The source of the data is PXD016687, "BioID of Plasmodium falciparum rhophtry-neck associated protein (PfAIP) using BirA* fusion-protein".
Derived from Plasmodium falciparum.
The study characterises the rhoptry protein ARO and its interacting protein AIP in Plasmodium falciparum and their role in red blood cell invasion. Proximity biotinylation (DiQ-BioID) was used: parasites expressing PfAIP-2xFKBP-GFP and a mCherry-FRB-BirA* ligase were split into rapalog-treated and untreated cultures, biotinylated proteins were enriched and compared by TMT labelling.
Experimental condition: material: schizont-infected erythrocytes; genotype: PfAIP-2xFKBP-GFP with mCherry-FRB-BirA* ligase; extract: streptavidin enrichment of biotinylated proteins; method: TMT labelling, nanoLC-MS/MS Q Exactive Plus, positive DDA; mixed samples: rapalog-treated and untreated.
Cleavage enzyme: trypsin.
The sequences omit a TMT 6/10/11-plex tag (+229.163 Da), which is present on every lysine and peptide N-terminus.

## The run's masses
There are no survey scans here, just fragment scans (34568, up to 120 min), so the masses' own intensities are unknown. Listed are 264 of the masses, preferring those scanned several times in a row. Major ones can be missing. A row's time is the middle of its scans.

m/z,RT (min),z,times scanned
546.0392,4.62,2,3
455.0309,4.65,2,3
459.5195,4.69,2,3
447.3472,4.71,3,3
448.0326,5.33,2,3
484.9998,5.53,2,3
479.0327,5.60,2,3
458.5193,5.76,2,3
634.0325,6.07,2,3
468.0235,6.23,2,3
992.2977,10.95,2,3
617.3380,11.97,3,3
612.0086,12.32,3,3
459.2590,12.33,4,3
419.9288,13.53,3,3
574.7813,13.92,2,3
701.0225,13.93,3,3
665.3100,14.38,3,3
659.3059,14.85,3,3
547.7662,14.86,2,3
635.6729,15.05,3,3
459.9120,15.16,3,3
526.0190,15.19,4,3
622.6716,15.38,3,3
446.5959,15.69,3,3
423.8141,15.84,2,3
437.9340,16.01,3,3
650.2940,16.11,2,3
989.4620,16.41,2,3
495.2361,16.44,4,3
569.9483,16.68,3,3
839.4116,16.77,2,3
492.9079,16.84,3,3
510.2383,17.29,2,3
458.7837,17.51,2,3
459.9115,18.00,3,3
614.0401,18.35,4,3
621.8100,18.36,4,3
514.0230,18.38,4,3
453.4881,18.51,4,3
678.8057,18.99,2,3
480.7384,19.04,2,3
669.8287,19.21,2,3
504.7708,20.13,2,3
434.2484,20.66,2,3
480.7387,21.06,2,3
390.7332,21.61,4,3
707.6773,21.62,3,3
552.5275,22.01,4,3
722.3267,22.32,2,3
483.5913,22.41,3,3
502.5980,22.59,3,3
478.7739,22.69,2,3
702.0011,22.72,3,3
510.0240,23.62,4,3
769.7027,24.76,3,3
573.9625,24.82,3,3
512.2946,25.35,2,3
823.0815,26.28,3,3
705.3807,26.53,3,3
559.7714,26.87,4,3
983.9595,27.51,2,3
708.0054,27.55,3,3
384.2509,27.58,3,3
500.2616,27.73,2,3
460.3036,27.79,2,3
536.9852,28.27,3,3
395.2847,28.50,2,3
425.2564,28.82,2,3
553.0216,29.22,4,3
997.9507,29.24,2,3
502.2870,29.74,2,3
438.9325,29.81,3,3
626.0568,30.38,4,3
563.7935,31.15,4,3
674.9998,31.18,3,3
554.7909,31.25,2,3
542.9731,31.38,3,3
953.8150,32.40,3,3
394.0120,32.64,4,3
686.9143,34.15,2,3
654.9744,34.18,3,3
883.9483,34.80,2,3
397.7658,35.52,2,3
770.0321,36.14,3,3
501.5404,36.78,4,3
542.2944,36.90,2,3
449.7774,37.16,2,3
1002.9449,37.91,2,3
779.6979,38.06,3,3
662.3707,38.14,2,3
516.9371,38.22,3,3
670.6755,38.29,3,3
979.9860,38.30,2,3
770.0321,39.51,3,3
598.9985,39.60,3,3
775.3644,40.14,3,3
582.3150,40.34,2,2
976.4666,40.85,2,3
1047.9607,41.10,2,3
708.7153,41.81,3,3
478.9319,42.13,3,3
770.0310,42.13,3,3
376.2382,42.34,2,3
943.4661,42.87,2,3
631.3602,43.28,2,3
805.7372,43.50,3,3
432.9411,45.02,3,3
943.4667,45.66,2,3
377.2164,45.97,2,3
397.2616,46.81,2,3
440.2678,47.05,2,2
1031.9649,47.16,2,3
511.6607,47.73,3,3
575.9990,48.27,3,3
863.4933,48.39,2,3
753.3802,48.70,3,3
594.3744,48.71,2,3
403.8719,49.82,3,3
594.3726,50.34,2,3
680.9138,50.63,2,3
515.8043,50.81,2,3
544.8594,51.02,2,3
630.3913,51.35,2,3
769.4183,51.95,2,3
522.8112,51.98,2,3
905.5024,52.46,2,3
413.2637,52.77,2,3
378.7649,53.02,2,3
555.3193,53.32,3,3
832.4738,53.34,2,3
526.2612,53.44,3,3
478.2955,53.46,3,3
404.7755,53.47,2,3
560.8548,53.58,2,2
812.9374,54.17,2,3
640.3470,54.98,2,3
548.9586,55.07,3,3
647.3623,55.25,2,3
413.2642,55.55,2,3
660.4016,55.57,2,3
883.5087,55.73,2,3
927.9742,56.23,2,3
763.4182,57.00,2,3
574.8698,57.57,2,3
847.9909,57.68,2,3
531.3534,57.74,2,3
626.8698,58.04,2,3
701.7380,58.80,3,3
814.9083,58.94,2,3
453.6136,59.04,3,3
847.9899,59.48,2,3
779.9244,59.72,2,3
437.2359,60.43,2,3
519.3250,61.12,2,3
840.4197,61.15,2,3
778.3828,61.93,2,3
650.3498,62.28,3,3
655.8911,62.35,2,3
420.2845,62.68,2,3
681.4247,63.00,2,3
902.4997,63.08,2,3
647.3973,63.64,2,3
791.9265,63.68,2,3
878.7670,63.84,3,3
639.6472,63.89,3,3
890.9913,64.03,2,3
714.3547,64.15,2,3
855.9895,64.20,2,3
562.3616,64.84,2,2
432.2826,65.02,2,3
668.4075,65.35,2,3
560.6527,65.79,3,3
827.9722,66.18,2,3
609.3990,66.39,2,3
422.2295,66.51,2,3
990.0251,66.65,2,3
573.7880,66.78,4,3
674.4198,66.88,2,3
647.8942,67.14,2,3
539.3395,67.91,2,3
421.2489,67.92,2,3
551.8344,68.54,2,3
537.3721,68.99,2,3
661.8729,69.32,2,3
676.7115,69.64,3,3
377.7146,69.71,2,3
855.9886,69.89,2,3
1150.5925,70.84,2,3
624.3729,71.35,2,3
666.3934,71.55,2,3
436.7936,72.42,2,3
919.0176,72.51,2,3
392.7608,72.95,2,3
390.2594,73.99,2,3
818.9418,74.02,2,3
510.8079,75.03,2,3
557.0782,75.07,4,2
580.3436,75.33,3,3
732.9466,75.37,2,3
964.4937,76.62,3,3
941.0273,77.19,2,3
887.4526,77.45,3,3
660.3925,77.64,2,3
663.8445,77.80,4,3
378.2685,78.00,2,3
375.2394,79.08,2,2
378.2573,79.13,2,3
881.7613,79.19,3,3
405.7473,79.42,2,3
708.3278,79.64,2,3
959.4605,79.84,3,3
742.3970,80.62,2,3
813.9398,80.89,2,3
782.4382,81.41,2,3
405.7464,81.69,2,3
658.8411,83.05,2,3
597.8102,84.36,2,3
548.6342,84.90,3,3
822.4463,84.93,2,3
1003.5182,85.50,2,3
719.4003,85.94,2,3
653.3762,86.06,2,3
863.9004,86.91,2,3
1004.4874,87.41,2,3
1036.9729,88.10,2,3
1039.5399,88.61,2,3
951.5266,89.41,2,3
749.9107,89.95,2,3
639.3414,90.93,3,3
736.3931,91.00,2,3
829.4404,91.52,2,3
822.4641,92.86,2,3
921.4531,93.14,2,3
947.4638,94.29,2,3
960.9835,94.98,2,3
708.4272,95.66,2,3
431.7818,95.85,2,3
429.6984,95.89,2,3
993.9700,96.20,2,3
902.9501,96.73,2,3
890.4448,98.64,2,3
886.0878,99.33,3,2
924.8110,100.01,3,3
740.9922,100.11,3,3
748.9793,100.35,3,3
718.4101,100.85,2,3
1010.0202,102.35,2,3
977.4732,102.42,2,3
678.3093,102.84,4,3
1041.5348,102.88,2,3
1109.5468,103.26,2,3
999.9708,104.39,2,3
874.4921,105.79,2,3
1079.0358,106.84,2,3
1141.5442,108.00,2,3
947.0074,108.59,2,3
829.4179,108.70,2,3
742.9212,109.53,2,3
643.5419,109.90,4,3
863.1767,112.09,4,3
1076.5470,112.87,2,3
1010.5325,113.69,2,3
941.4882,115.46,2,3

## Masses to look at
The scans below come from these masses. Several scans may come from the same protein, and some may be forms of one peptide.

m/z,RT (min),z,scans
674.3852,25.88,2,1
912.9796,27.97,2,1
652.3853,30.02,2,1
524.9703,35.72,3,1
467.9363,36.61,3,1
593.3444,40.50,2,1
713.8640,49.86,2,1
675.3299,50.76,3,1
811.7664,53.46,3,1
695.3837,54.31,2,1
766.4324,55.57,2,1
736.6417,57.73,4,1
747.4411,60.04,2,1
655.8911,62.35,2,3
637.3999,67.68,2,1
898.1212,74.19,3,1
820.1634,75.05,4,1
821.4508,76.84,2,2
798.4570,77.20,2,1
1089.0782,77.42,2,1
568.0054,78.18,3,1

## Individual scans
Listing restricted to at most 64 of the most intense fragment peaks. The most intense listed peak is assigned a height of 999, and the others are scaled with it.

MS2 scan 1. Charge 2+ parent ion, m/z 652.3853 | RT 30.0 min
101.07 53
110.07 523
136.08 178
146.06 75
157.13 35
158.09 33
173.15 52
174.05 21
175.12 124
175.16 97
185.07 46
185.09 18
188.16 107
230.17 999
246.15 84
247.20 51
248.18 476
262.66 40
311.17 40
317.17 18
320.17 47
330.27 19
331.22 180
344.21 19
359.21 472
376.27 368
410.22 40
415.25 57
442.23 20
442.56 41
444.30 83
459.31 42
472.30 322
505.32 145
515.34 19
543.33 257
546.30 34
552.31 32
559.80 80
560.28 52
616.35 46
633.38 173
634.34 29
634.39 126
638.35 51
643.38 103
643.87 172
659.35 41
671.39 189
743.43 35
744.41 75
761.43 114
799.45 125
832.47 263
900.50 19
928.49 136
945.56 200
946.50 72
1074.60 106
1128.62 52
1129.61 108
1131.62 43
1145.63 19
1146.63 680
Fragment annotation: 376.27 -> y1 | 505.32 -> y2 | 633.38 -> y3 | 761.43 -> y4 | 832.47 -> y5 | 945.56 -> y6 | 359.21 -> b1 | 472.30 -> b2 | 543.33 -> b3 | 671.39 -> b4 | 799.45 -> b5 | 928.49 -> b6 | 616.35 -> y3-NH3 | 743.43 -> y4-H2O | 744.41 -> y4-NH3 | 331.22 -> a1 | 444.30 -> a2 | 515.34 -> a3 | 900.50 -> a6 | 643.38 -> p-H2O++ | 643.87 -> p-NH3++ | 101.07 -> imm. Q | 230.17 -> cleaved tag
Assignment: ELAQQEK (secure, 99%)

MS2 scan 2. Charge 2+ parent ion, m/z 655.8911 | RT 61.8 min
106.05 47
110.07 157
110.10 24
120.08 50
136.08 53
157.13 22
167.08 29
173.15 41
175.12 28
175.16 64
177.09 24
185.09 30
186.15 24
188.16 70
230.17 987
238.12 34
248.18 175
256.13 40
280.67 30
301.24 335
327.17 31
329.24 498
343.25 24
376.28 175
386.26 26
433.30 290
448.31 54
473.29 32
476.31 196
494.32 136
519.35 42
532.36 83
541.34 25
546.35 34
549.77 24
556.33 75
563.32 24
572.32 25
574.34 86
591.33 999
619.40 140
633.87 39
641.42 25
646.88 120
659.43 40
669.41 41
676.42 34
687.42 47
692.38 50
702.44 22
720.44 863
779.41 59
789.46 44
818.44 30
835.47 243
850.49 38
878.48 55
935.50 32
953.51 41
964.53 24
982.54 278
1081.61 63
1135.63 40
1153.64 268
Fragment annotation: 376.28 -> y1 | 433.30 -> y2 | 532.36 -> y3 | 619.40 -> y4 | 720.44 -> y5 | 835.47 -> y6 | 982.54 -> y7 | 329.24 -> b1 | 476.31 -> b2 | 591.33 -> b3 | 692.38 -> b4 | 779.41 -> b5 | 878.48 -> b6 | 935.50 -> b7 | 702.44 -> y5-H2O | 818.44 -> y6-NH3 | 964.53 -> y7-H2O | 301.24 -> a1 | 448.31 -> a2 | 850.49 -> a6 | 646.88 -> p-H2O++ | 120.08 -> imm. F | 230.17 -> cleaved tag
Assignment: VFN[+0.9840]TSVGK (secure, 99%)

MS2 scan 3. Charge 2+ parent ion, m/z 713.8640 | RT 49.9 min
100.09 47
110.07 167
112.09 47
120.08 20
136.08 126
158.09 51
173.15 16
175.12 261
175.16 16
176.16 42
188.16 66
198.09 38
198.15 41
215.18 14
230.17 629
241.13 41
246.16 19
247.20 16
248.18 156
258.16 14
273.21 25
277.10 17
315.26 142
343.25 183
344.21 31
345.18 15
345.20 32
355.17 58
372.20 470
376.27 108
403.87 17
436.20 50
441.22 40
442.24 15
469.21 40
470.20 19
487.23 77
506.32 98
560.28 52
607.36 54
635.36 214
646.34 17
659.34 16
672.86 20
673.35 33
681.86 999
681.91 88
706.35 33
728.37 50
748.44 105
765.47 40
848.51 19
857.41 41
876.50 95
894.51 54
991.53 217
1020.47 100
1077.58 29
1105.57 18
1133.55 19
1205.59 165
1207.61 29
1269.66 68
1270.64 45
Fragment annotation: 175.12 -> y1 | 436.20 -> y3 | 343.25 -> b1 | 506.32 -> b2 | 635.36 -> b3 | 748.44 -> b4 | 876.50 -> b5 | 991.53 -> b6 | 1105.57 -> b7 | 158.09 -> y1-NH3 | 258.16 -> y2-CH4SO | 372.20 -> y3-CH4SO | 487.23 -> y4-CH4SO | 728.37 -> y6-CH4SO | 857.41 -> y7-CH4SO | 1020.47 -> y8-CH4SO | 315.26 -> a1 | 607.36 -> a3 | 848.51 -> a5 | 1077.58 -> a7 | 681.86 -> p-CH4SO++ | 112.09 -> imm. R-NH3 | 136.08 -> imm. Y | 230.17 -> cleaved tag
Assignment: IYELQN[+0.9840]NM[+15.9949]R (secure, 98%)

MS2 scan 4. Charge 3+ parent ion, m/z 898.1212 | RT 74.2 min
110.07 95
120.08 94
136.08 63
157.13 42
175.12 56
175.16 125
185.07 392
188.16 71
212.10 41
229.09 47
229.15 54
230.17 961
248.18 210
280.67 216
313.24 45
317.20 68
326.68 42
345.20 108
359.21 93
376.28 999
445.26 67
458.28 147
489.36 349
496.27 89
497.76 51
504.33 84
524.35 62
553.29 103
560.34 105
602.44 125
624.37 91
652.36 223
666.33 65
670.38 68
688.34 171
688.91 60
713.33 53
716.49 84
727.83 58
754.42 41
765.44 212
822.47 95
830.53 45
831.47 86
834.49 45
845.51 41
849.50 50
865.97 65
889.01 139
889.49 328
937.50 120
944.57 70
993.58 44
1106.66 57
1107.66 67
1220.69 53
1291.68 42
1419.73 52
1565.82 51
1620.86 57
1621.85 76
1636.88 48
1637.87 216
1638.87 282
Fragment annotation: 376.28 -> y1 | 489.36 -> y2 | 602.44 -> y3 | 716.49 -> y4 | 830.53 -> y5 | 944.57 -> y6 | 1220.69 -> y8 | 359.21 -> b1 | 496.27 -> b2 | 553.29 -> b3 | 652.36 -> b4 | 326.68 -> b4++ | 765.44 -> b5 | 822.47 -> b6 | 937.50 -> b7 | 497.76 -> b8++ | 1419.73 -> y10-NH3 | 624.37 -> a4 | 110.07 -> imm. H | 120.08 -> imm. F | 230.17 -> cleaved tag
Assignment: EHGVLGN[+0.9840]GM[+15.9949]NESFENNNLIK at M+1 (probable, 85%) / EHGVLGN[+0.9840]GM[+15.9949]N[+0.9840]ESFENNNLIK (outside chance, 5%)

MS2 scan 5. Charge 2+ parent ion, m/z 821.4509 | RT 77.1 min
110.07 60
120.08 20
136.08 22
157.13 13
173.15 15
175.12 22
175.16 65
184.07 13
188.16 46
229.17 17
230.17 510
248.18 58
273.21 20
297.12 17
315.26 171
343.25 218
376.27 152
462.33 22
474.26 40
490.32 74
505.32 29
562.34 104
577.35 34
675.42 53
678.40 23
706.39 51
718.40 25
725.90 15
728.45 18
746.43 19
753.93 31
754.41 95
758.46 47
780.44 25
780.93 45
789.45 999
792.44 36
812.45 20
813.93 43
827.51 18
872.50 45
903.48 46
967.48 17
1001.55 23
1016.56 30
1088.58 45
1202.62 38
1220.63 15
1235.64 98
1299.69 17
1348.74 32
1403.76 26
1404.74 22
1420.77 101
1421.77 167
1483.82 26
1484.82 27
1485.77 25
Fragment annotation: 376.27 -> y1 | 505.32 -> y2 | 562.34 -> y3 | 675.42 -> y4 | 343.25 -> b1 | 490.32 -> b2 | 577.35 -> b3 | 706.39 -> b4 | 967.48 -> b6 | 758.46 -> y5-CH4SO | 872.50 -> y6-CH4SO | 1001.55 -> y7-CH4SO | 1088.58 -> y8-CH4SO | 1235.64 -> y9-CH4SO | 903.48 -> b6-CH4SO | 1016.56 -> b7-CH4SO | 1202.62 -> b9-CH4SO | 315.26 -> a1 | 462.33 -> a2 | 678.40 -> a4 | 789.45 -> p-CH4SO++ | 812.45 -> p-H2O++ | 120.08 -> imm. F | 230.17 -> cleaved tag
Assignment: IFSENM[+15.9949]LGEK (secure, 99%)

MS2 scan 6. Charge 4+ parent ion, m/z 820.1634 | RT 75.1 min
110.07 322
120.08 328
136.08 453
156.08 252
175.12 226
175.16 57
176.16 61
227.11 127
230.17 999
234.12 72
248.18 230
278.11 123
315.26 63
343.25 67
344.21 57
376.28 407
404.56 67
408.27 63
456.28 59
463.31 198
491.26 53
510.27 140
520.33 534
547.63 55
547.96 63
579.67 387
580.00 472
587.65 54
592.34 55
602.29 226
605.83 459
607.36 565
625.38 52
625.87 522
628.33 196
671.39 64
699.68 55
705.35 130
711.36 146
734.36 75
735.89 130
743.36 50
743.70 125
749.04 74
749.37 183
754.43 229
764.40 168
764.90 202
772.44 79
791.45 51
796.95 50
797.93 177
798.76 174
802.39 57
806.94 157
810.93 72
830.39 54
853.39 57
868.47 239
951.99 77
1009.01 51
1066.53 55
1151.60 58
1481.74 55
Fragment annotation: 376.28 -> y1 | 463.31 -> y2 | 520.33 -> y3 | 607.36 -> y4 | 754.43 -> y5 | 868.47 -> y6 | 602.29 -> b3 | 853.39 -> b5 | 605.83 -> b6++ | 735.89 -> b8++ | 764.40 -> b9++ | 547.63 -> b10+++ | 951.99 -> b12++ | 1009.01 -> b13++ | 1066.53 -> b14++ | 711.36 -> b14+++ | 749.37 -> b15+++ | 278.11 -> NY internal | 110.07 -> imm. H | 120.08 -> imm. F | 136.08 -> imm. Y | 230.17 -> cleaved tag | 547.96 -> b10+++ isotope | 764.90 -> b9++ isotope
Assignment: EQDHNKPYGLFN[+0.9840]NDNYNFSGSK at M+1 (probable, 85%)

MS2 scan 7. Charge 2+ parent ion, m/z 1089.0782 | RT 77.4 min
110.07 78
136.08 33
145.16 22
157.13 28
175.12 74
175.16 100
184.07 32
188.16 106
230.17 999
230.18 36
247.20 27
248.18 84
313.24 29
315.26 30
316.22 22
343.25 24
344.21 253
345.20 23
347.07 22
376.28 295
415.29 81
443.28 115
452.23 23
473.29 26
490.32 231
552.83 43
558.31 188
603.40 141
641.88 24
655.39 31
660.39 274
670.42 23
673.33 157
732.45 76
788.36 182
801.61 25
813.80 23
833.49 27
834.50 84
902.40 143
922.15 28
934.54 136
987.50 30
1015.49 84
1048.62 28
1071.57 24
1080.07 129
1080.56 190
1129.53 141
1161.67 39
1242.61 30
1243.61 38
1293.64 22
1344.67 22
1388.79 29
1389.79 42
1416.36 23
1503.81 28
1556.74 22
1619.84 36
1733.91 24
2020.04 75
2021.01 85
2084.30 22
Fragment annotation: 376.28 -> y1 | 490.32 -> y2 | 603.40 -> y3 | 732.45 -> y4 | 833.49 -> y5 | 934.54 -> y6 | 1161.67 -> y8 | 1388.79 -> y10 | 1503.81 -> y11 | 344.21 -> b1 | 443.28 -> b2 | 558.31 -> b3 | 673.33 -> b4 | 788.36 -> b5 | 902.40 -> b6 | 1015.49 -> b7 | 1129.53 -> b8 | 1242.61 -> b9 | 473.29 -> y2-NH3 | 316.22 -> a1 | 415.29 -> a2 | 987.50 -> a7 | 1080.07 -> p-NH3++ | 230.17 -> cleaved tag | 834.50 -> y5 isotope | 1080.56 -> p-NH3++ isotope | 1243.61 -> b9 isotope | 1389.79 -> y10 isotope
Assignment: NVDDDNLNITTEINK at M+1 (probable, 90%)

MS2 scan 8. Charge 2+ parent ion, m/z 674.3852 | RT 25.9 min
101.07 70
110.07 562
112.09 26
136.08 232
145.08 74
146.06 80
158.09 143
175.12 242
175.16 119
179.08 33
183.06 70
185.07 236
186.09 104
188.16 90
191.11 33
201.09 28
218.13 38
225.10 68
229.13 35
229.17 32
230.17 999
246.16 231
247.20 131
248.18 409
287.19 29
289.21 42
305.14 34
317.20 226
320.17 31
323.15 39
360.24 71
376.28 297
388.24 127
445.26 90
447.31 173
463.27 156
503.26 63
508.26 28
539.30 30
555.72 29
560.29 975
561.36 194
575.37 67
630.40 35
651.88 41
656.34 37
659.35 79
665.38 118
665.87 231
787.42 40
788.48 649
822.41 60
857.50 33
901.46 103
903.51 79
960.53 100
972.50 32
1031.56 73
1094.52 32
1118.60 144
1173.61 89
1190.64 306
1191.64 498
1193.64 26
Fragment annotation: 376.28 -> y1 | 447.31 -> y2 | 561.36 -> y3 | 788.48 -> y5 | 903.51 -> y6 | 960.53 -> y7 | 1031.56 -> y8 | 317.20 -> b1 | 388.24 -> b2 | 445.26 -> b3 | 560.29 -> b4 | 787.42 -> b6 | 901.46 -> b7 | 972.50 -> b8 | 289.21 -> a1 | 360.24 -> a2 | 665.38 -> p-H2O++ | 665.87 -> p-NH3++ | 230.17 -> cleaved tag
Assignment: SAGDNINAK (secure, 99%)

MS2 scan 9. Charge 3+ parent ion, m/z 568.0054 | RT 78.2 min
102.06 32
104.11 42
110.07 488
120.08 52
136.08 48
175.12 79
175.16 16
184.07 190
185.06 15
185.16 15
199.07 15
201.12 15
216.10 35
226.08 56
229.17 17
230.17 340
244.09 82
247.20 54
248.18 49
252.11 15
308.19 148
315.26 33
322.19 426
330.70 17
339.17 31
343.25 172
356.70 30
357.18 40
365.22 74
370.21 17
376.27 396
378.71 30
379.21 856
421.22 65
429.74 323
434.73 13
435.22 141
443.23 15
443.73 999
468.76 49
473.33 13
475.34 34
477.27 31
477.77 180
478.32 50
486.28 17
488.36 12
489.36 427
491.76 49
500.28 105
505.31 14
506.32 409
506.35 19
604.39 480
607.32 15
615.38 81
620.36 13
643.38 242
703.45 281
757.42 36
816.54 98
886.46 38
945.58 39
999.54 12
Fragment annotation: 376.27 -> y1 | 489.36 -> y2 | 604.39 -> y3 | 703.45 -> y4 | 816.54 -> y5 | 945.58 -> y6 | 343.25 -> b1 | 506.32 -> b2 | 643.38 -> b3 | 322.19 -> b3++ | 757.42 -> b4 | 379.21 -> b4++ | 886.46 -> b5 | 443.73 -> b5++ | 999.54 -> b6 | 500.28 -> b6++ | 607.32 -> b8++ | 370.21 -> b4-H2O++ | 434.73 -> b5-H2O++ | 435.22 -> b5-NH3++ | 491.76 -> b6-NH3++ | 315.26 -> a1 | 478.32 -> a2 | 615.38 -> a3 | 216.10 -> NE-CO internal | 226.08 -> NE-H2O internal | 244.09 -> NE internal | 252.11 -> HN internal | 339.17 -> NEL-H2O internal | 357.18 -> NEL internal | 102.06 -> imm. E | 110.07 -> imm. H | 136.08 -> imm. Y | 230.17 -> cleaved tag
Assignment: LYHNELVDLK (secure, 99%)

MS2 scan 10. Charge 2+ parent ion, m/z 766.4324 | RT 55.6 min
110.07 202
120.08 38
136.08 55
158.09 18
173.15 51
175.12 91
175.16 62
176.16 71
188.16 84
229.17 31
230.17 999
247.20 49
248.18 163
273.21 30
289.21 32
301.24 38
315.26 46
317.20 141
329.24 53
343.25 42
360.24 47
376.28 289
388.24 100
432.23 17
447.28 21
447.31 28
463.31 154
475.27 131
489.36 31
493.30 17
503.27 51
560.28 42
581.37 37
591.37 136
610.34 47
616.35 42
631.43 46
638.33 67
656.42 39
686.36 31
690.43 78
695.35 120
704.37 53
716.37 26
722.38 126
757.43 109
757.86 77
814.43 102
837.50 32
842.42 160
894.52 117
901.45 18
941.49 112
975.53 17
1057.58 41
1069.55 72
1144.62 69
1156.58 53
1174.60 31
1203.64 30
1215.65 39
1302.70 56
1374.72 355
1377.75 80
Fragment annotation: 376.28 -> y1 | 463.31 -> y2 | 591.37 -> y3 | 690.43 -> y4 | 837.50 -> y5 | 894.52 -> y6 | 1057.58 -> y7 | 1144.62 -> y8 | 1215.65 -> y9 | 317.20 -> b1 | 388.24 -> b2 | 475.27 -> b3 | 638.33 -> b4 | 695.35 -> b5 | 842.42 -> b6 | 941.49 -> b7 | 1069.55 -> b8 | 1156.58 -> b9 | 289.21 -> a1 | 360.24 -> a2 | 610.34 -> a4 | 814.43 -> a6 | 757.43 -> p-H2O++ | 120.08 -> imm. F | 136.08 -> imm. Y | 230.17 -> cleaved tag
Assignment: SASYGFVQSK (secure, 99%)

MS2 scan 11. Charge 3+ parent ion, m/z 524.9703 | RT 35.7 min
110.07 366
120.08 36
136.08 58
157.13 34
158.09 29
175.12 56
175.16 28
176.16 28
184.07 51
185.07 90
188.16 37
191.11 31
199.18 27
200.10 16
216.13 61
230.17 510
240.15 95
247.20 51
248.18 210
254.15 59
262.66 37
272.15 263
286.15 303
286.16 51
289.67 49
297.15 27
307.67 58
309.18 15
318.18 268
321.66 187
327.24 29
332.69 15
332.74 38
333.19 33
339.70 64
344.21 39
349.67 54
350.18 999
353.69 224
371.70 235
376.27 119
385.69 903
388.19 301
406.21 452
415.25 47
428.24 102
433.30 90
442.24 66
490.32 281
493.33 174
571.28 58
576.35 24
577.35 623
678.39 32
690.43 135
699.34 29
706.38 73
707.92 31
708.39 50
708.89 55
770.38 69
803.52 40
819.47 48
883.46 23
Fragment annotation: 376.27 -> y1 | 433.30 -> y2 | 490.32 -> y3 | 577.35 -> y4 | 690.43 -> y5 | 803.52 -> y6 | 571.28 -> b3 | 286.15 -> b3++ | 321.66 -> b4++ | 699.34 -> b5 | 350.18 -> b5++ | 770.38 -> b6 | 385.69 -> b6++ | 883.46 -> b7 | 442.24 -> b7++ | 706.38 -> b6-CH4SO | 819.47 -> b7-CH4SO | 200.10 -> AGA internal | 110.07 -> imm. H | 230.17 -> cleaved tag
Assignment: M[+15.9949]GHAGALISGGK (secure, 99%)

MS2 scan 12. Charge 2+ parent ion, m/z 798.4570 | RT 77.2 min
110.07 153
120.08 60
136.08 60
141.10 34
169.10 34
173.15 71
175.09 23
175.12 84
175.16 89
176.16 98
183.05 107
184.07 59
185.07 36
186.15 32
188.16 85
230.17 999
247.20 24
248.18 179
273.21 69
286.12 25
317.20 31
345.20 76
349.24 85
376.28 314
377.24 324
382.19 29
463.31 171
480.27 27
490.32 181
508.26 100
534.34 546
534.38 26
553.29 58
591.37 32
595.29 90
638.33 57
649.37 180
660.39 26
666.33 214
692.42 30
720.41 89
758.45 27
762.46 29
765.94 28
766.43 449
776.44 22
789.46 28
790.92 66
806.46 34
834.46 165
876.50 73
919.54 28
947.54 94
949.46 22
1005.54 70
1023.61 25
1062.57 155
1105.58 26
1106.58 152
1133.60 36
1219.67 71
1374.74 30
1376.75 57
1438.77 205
Fragment annotation: 376.28 -> y1 | 463.31 -> y2 | 534.34 -> y3 | 649.37 -> y4 | 762.46 -> y5 | 876.50 -> y6 | 1005.54 -> y7 | 1106.58 -> y8 | 1219.67 -> y9 | 377.24 -> b1 | 490.32 -> b2 | 591.37 -> b3 | 720.41 -> b4 | 834.46 -> b5 | 947.54 -> b6 | 1062.57 -> b7 | 1133.60 -> b8 | 349.24 -> a1 | 692.42 -> a4 | 806.46 -> a5 | 919.54 -> a6 | 789.46 -> p-H2O++ | 120.08 -> imm. F | 230.17 -> cleaved tag
Assignment: FITENLN[+0.9840]ASK (secure, 99%)

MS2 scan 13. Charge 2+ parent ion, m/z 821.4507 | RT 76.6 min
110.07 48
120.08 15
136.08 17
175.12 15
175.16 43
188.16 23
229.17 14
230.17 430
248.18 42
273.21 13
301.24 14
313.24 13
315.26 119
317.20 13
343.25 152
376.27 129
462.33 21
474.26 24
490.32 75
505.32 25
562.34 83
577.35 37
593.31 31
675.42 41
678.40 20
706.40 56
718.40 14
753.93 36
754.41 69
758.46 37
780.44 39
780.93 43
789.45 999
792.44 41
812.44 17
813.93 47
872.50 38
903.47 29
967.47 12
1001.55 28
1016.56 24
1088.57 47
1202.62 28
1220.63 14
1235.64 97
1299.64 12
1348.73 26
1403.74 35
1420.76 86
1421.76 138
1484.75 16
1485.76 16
Same precursor as scan 5. The peaks in common include scan 5's b2, b3, b4, b6, y1, y2, y3 and y4.
Fragment annotation: 376.27 -> y1 | 505.32 -> y2 | 562.34 -> y3 | 675.42 -> y4 | 1299.64 -> y9 | 343.25 -> b1 | 490.32 -> b2 | 577.35 -> b3 | 706.40 -> b4 | 967.47 -> b6 | 758.46 -> y5-CH4SO | 872.50 -> y6-CH4SO | 1001.55 -> y7-CH4SO | 1088.57 -> y8-CH4SO | 1235.64 -> y9-CH4SO | 903.47 -> b6-CH4SO | 1016.56 -> b7-CH4SO | 1202.62 -> b9-CH4SO | 315.26 -> a1 | 462.33 -> a2 | 678.40 -> a4 | 789.45 -> p-CH4SO++ | 812.44 -> p-H2O++ | 120.08 -> imm. F | 230.17 -> cleaved tag
Assignment: IFSENM[+15.9949]LGEK (secure, 99%)

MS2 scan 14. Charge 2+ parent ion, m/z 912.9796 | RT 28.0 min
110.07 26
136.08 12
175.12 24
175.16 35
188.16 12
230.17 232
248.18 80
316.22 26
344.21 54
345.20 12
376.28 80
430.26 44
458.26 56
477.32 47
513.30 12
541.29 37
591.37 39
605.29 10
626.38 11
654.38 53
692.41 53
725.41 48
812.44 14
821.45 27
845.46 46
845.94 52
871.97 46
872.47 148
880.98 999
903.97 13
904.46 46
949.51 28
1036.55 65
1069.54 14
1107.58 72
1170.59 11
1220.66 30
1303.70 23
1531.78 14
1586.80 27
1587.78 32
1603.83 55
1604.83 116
Fragment annotation: 376.28 -> y1 | 477.32 -> y2 | 591.37 -> y3 | 692.41 -> y4 | 821.45 -> y5 | 949.51 -> y6 | 1036.55 -> y7 | 1107.58 -> y8 | 1220.66 -> y9 | 344.21 -> b1 | 458.26 -> b2 | 605.29 -> b3 | 1303.70 -> y10-CH4SO | 541.29 -> b3-CH4SO | 654.38 -> b4-CH4SO | 725.41 -> b5-CH4SO | 812.44 -> b6-CH4SO | 1069.54 -> b8-CH4SO | 1170.59 -> b9-CH4SO | 316.22 -> a1 | 430.26 -> a2 | 880.98 -> p-CH4SO++ | 903.97 -> p-H2O++ | 904.46 -> p-NH3++ | 230.17 -> cleaved tag
Assignment: NNM[+15.9949]LASQETNTK (secure, 99%)

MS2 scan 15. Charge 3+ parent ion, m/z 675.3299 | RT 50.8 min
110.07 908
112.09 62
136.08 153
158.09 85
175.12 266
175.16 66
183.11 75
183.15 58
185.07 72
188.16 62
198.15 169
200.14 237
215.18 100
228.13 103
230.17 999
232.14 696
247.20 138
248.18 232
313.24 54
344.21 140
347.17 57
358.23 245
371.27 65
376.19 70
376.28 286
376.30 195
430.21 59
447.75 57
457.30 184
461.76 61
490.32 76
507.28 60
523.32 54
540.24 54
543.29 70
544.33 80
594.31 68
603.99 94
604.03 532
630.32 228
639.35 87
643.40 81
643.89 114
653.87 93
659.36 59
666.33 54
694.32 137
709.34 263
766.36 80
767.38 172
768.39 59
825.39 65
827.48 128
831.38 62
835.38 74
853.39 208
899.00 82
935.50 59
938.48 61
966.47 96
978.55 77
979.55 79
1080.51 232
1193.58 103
Fragment annotation: 175.12 -> y1 | 232.14 -> y2 | 347.17 -> y3 | 694.32 -> y6 | 831.38 -> y7 | 344.21 -> b1 | 507.28 -> b2 | 594.31 -> b3 | 709.34 -> b4 | 766.36 -> b5 | 853.39 -> b6 | 966.47 -> b7 | 1080.51 -> b8 | 158.09 -> y1-NH3 | 430.21 -> y4-CH4SO | 543.29 -> y5-CH4SO | 630.32 -> y6-CH4SO | 767.38 -> y7-CH4SO | 835.38 -> b6-H2O | 825.39 -> a6 | 938.48 -> a7 | 110.07 -> imm. H | 112.09 -> imm. R-NH3 | 136.08 -> imm. Y | 230.17 -> cleaved tag
Assignment: NYSN[+0.9840]GSLNIHSIM[+15.9949]N[+0.9840]GR (secure, 99%)

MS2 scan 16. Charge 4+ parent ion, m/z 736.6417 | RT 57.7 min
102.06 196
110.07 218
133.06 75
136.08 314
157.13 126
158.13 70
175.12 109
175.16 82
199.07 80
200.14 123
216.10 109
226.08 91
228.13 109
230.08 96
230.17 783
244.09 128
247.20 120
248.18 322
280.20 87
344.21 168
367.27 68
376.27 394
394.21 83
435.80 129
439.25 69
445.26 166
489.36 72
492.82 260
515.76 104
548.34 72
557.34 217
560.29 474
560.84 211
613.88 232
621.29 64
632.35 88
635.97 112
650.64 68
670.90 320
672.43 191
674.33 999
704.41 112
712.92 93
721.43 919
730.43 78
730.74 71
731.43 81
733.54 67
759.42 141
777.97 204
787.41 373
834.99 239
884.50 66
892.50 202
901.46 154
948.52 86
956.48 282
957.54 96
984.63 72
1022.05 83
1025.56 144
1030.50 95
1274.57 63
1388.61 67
Fragment annotation: 376.27 -> y1 | 733.54 -> y2 | 367.27 -> y2++ | 435.80 -> y3++ | 984.63 -> y4 | 492.82 -> y4++ | 557.34 -> y5++ | 613.88 -> y6++ | 670.90 -> y7++ | 721.43 -> y8++ | 777.97 -> y9++ | 834.99 -> y10++ | 892.50 -> y11++ | 344.21 -> b1 | 445.26 -> b2 | 560.29 -> b3 | 674.33 -> b4 | 787.41 -> b5 | 901.46 -> b6 | 1030.50 -> b7 | 1274.57 -> b9 | 1388.61 -> b10 | 548.34 -> y5-H2O++ | 712.92 -> y8-NH3++ | 948.52 -> y12-NH3++ | 759.42 -> a5 | 200.14 -> NI-CO internal | 216.10 -> TN internal | 226.08 -> NE-H2O internal | 228.13 -> NI internal | 230.08 -> N[+0.9840]N internal | 244.09 -> NE internal | 102.06 -> imm. E | 110.07 -> imm. H | 230.17 -> cleaved tag
Assignment: NTN[+0.9840]NINEEDNITNLENHKK at M+1 (probable, 90%)

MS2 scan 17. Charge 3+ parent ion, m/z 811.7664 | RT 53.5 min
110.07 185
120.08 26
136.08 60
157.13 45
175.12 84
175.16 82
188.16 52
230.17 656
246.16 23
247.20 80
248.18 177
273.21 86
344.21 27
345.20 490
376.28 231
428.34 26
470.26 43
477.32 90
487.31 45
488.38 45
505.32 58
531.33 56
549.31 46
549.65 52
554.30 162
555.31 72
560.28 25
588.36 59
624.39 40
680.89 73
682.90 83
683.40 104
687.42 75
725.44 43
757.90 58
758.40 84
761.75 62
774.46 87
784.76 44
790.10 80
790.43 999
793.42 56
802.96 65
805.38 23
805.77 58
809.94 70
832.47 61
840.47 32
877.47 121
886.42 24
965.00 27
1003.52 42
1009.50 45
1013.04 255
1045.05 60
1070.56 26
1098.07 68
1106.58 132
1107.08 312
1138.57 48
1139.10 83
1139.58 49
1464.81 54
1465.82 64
Fragment annotation: 376.28 -> y1 | 505.32 -> y2 | 1045.05 -> y14++ | 345.20 -> b1 | 805.38 -> b6 | 1003.52 -> b8 | 680.89 -> b9++ | 809.94 -> b11++ | 487.31 -> y2-H2O | 588.36 -> y3-CH4SO | 1009.50 -> y6-CH4SO | 1465.82 -> y8-CH4SO | 1013.04 -> y14-CH4SO++ | 790.43 -> p-CH4SO+++ | 136.08 -> imm. Y | 230.17 -> cleaved tag
Assignment: N[+0.9840]GSTSQVVKEEYM[+15.9949]EK (probable, 85%) / NGSTSQ[+0.9840]VVKEEYM[+15.9949]EK (outside chance, 10%)

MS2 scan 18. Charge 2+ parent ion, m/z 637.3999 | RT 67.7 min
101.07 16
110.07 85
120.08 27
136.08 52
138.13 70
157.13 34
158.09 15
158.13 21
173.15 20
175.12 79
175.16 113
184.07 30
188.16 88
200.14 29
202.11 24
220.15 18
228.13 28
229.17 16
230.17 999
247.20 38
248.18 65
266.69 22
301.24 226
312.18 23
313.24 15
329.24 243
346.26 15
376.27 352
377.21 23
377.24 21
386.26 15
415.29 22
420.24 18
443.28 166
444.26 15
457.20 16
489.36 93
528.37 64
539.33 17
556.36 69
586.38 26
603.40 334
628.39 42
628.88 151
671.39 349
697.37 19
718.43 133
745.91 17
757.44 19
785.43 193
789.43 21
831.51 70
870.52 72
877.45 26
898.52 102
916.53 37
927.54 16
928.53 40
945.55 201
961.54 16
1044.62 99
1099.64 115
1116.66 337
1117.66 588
Fragment annotation: 376.27 -> y1 | 489.36 -> y2 | 603.40 -> y3 | 718.43 -> y4 | 831.51 -> y5 | 945.55 -> y6 | 329.24 -> b1 | 443.28 -> b2 | 556.36 -> b3 | 671.39 -> b4 | 785.43 -> b5 | 898.52 -> b6 | 586.38 -> y3-NH3 | 927.54 -> y6-H2O | 928.53 -> y6-NH3 | 539.33 -> b3-NH3 | 301.24 -> a1 | 415.29 -> a2 | 528.37 -> a3 | 757.44 -> a5 | 870.52 -> a6 | 628.39 -> p-H2O++ | 628.88 -> p-NH3++ | 200.14 -> NL-CO internal | 228.13 -> NL internal | 457.20 -> NLDN internal | 230.17 -> cleaved tag
Assignment: VNLDNIK (secure, 99%)

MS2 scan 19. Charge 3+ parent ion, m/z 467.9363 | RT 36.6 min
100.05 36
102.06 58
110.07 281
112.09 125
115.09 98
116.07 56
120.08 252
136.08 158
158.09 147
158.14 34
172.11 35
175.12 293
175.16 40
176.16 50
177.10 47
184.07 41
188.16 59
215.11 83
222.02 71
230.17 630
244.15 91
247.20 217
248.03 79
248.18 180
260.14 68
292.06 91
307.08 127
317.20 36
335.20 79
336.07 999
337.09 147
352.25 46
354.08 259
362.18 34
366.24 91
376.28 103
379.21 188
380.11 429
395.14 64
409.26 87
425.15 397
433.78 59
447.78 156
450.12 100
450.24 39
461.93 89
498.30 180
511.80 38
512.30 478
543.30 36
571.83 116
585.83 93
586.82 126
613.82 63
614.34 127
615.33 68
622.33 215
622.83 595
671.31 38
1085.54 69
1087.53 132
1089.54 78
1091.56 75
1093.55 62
Fragment annotation: 175.12 -> y1 | 379.21 -> y3 | 671.31 -> y5 | 543.30 -> y7++ | 317.20 -> b1 | 366.24 -> b3++ | 447.78 -> b4++ | 512.30 -> b5++ | 585.83 -> b6++ | 614.34 -> b7++ | 158.09 -> y1-NH3 | 215.11 -> y2-NH3 | 362.18 -> y3-NH3 | 461.93 -> p-H2O+++ | 112.09 -> imm. R-NH3 | 120.08 -> imm. F | 136.08 -> imm. Y | 230.17 -> cleaved tag
Assignment: SGKYQ[+0.9840]FGR (secure, 99%)

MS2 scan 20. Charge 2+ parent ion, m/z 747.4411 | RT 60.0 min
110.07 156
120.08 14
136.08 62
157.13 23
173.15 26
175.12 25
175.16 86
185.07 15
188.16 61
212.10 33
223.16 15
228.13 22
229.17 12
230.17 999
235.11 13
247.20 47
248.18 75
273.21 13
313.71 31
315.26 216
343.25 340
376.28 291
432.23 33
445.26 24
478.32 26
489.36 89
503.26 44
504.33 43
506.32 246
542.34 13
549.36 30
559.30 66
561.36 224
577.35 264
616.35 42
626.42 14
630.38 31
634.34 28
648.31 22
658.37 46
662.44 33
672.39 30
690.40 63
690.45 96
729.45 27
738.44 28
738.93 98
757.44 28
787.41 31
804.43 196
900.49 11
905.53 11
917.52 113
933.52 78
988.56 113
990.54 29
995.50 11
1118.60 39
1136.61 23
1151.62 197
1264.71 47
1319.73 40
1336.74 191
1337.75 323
Fragment annotation: 376.28 -> y1 | 504.33 -> y2 | 561.36 -> y3 | 690.40 -> y4 | 917.52 -> y6 | 988.56 -> y7 | 1151.62 -> y8 | 343.25 -> b1 | 506.32 -> b2 | 577.35 -> b3 | 933.52 -> b6 | 990.54 -> b7 | 1118.60 -> b8 | 672.39 -> y4-H2O | 787.41 -> y5-NH3 | 900.49 -> y6-NH3 | 315.26 -> a1 | 478.32 -> a2 | 549.36 -> a3 | 905.53 -> a6 | 738.44 -> p-H2O++ | 738.93 -> p-NH3++ | 228.13 -> IN internal | 235.11 -> YA internal | 136.08 -> imm. Y | 230.17 -> cleaved tag
Assignment: IYAINEGQK (secure, 99%)

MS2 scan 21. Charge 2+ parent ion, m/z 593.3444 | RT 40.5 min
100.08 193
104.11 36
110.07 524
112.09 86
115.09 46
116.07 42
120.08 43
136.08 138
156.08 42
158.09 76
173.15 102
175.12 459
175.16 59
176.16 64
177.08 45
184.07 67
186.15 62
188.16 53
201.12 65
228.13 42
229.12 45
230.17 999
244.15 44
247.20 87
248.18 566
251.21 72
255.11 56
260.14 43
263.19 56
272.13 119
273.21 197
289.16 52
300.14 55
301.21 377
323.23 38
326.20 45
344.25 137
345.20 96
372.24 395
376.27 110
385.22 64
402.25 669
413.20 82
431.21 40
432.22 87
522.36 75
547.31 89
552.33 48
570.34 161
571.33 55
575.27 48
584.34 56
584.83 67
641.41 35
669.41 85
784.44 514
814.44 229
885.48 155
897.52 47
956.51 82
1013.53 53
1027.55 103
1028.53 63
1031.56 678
Fragment annotation: 175.12 -> y1 | 289.16 -> y2 | 402.25 -> y3 | 814.44 -> y7 | 885.48 -> y8 | 301.21 -> b1 | 372.24 -> b2 | 570.34 -> b4 | 669.41 -> b5 | 784.44 -> b6 | 897.52 -> b7 | 158.09 -> y1-NH3 | 272.13 -> y2-NH3 | 385.22 -> y3-NH3 | 552.33 -> b4-H2O | 273.21 -> a1 | 344.25 -> a2 | 584.34 -> p-H2O++ | 584.83 -> p-NH3++ | 201.12 -> TV internal | 228.13 -> LN internal | 229.12 -> DL internal | 413.20 -> PTVD internal | 112.09 -> imm. R-NH3 | 230.17 -> cleaved tag
Assignment: AAPTVDLNR (secure, 99%)

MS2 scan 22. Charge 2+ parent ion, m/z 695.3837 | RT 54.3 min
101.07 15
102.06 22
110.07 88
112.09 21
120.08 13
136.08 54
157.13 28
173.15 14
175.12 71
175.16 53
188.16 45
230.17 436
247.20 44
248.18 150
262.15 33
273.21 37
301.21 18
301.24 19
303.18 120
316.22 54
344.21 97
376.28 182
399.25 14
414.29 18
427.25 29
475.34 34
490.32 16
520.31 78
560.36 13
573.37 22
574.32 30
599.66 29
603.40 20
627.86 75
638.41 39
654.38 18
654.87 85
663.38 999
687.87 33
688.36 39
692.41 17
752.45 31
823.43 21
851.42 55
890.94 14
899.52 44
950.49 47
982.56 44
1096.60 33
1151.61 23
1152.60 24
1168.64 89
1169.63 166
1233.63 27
Fragment annotation: 376.28 -> y1 | 475.34 -> y2 | 638.41 -> y3 | 752.45 -> y4 | 899.52 -> y5 | 344.21 -> b1 | 982.56 -> y6-CH4SO | 427.25 -> b2-CH4SO | 574.32 -> b3-CH4SO | 688.36 -> b4-CH4SO | 851.42 -> b5-CH4SO | 950.49 -> b6-CH4SO | 316.22 -> a1 | 663.38 -> p-CH4SO++ | 120.08 -> imm. F | 136.08 -> imm. Y | 230.17 -> cleaved tag
Assignment: NM[+15.9949]FNYVK (probable, 90%)

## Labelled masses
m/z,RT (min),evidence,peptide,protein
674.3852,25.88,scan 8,SAGDNINAK,"60S ribosomal protein L30e, putative (Q8IJK8)"
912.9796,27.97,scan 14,NNM[+15.9949]LASQETNTK,"Ubiquitin specific protease, putative (Q8I3A3)"
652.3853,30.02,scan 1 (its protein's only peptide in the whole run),ELAQQEK,CCAAT-box DNA binding protein subunit B (C6KT20) (rests on one peptide)
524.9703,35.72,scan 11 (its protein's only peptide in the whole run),M[+15.9949]GHAGALISGGK,"Succinate--CoA ligase [ADP-forming] subunit alpha, mitochondrial (Q8IIR8) (rests on one peptide)"
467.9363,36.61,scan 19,SGKYQ[+0.9840]FGR,"60S ribosomal protein L30e, putative (Q8IJK8)"
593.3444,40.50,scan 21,AAPTVDLNR,-
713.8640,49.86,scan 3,IYELQN[+0.9840]NM[+15.9949]R,PfRON5 (F1CMW8)
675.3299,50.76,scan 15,NYSN[+0.9840]GSLNIHSIM[+15.9949]N[+0.9840]GR,ENTH domain-containing protein (Q8IKN5)
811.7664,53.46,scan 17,N[+0.9840]GSTSQVVKEEYM[+15.9949]EK (site uncertain),HECT-type E3 ubiquitin transferase (C0H4K6)
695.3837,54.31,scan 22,NM[+15.9949]FNYVK,Uncharacterized protein (Q8ILJ6)
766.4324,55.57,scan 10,SASYGFVQSK,PfRON5 (F1CMW8)
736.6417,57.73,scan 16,NTN[+0.9840]NINEEDNITNLENHKK at M+1,"Ubiquitin specific protease, putative (Q8I3A3)"
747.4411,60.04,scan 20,IYAINEGQK,HECT-type E3 ubiquitin transferase (C0H4K6)
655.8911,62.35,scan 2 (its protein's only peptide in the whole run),VFN[+0.9840]TSVGK,"Choline/ethanolaminephosphotransferase, putative (C6KTB9) (rests on one peptide)"
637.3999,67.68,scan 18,VNLDNIK,Uncharacterized protein (Q8I5X5)
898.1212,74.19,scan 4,EHGVLGN[+0.9840]GM[+15.9949]NESFENNNLIK at M+1,HECT-type E3 ubiquitin transferase (C0H4K6)
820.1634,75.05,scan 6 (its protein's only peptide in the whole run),EQDHNKPYGLFN[+0.9840]NDNYNFSGSK at M+1,EMP1-trafficking protein (Q8IBF1) (rests on one peptide)
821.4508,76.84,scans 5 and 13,IFSENM[+15.9949]LGEK,HECT-type E3 ubiquitin transferase (C0H4K6)
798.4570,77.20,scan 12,FITENLN[+0.9840]ASK,PfRON5 (F1CMW8)
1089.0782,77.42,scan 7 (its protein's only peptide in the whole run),NVDDDNLNITTEINK at M+1,Uncharacterized protein (Q8I425) (rests on one peptide)
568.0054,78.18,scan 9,LYHNELVDLK,Uncharacterized protein (Q8ILJ6)

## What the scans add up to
- Scans 3, 10 and 12: 3 peptides of PfRON5 (F1CMW8). These scans cover residues 228-237, 507-516 and 995-1003 of its 1156 residues.
- Scans 4, 5, 13, 17 and 20: 4 peptides of HECT-type E3 ubiquitin transferase (PF3D7_0704600, C0H4K6). These scans cover residues 1300-1309, 2257-2276, 3382-3396 and 3880-3888 of its 3893 residues.
- Scans 8 and 19: 2 peptides of 60S ribosomal protein L30e, putative (PF3D7_1019400, Q8IJK8). These scans cover residues 8-16 and 23-30 of its 108 residues.
- Scans 9 and 22: 2 peptides of Uncharacterized protein (PF3D7_1426800, Q8ILJ6). These scans cover residues 663-672 and 1579-1585 of its 2082 residues.
- Scans 14 and 16: 2 peptides of Ubiquitin specific protease, putative (PF3D7_0904600, Q8I3A3). These scans cover residues 121-132 and 1205-1223 of its 1770 residues.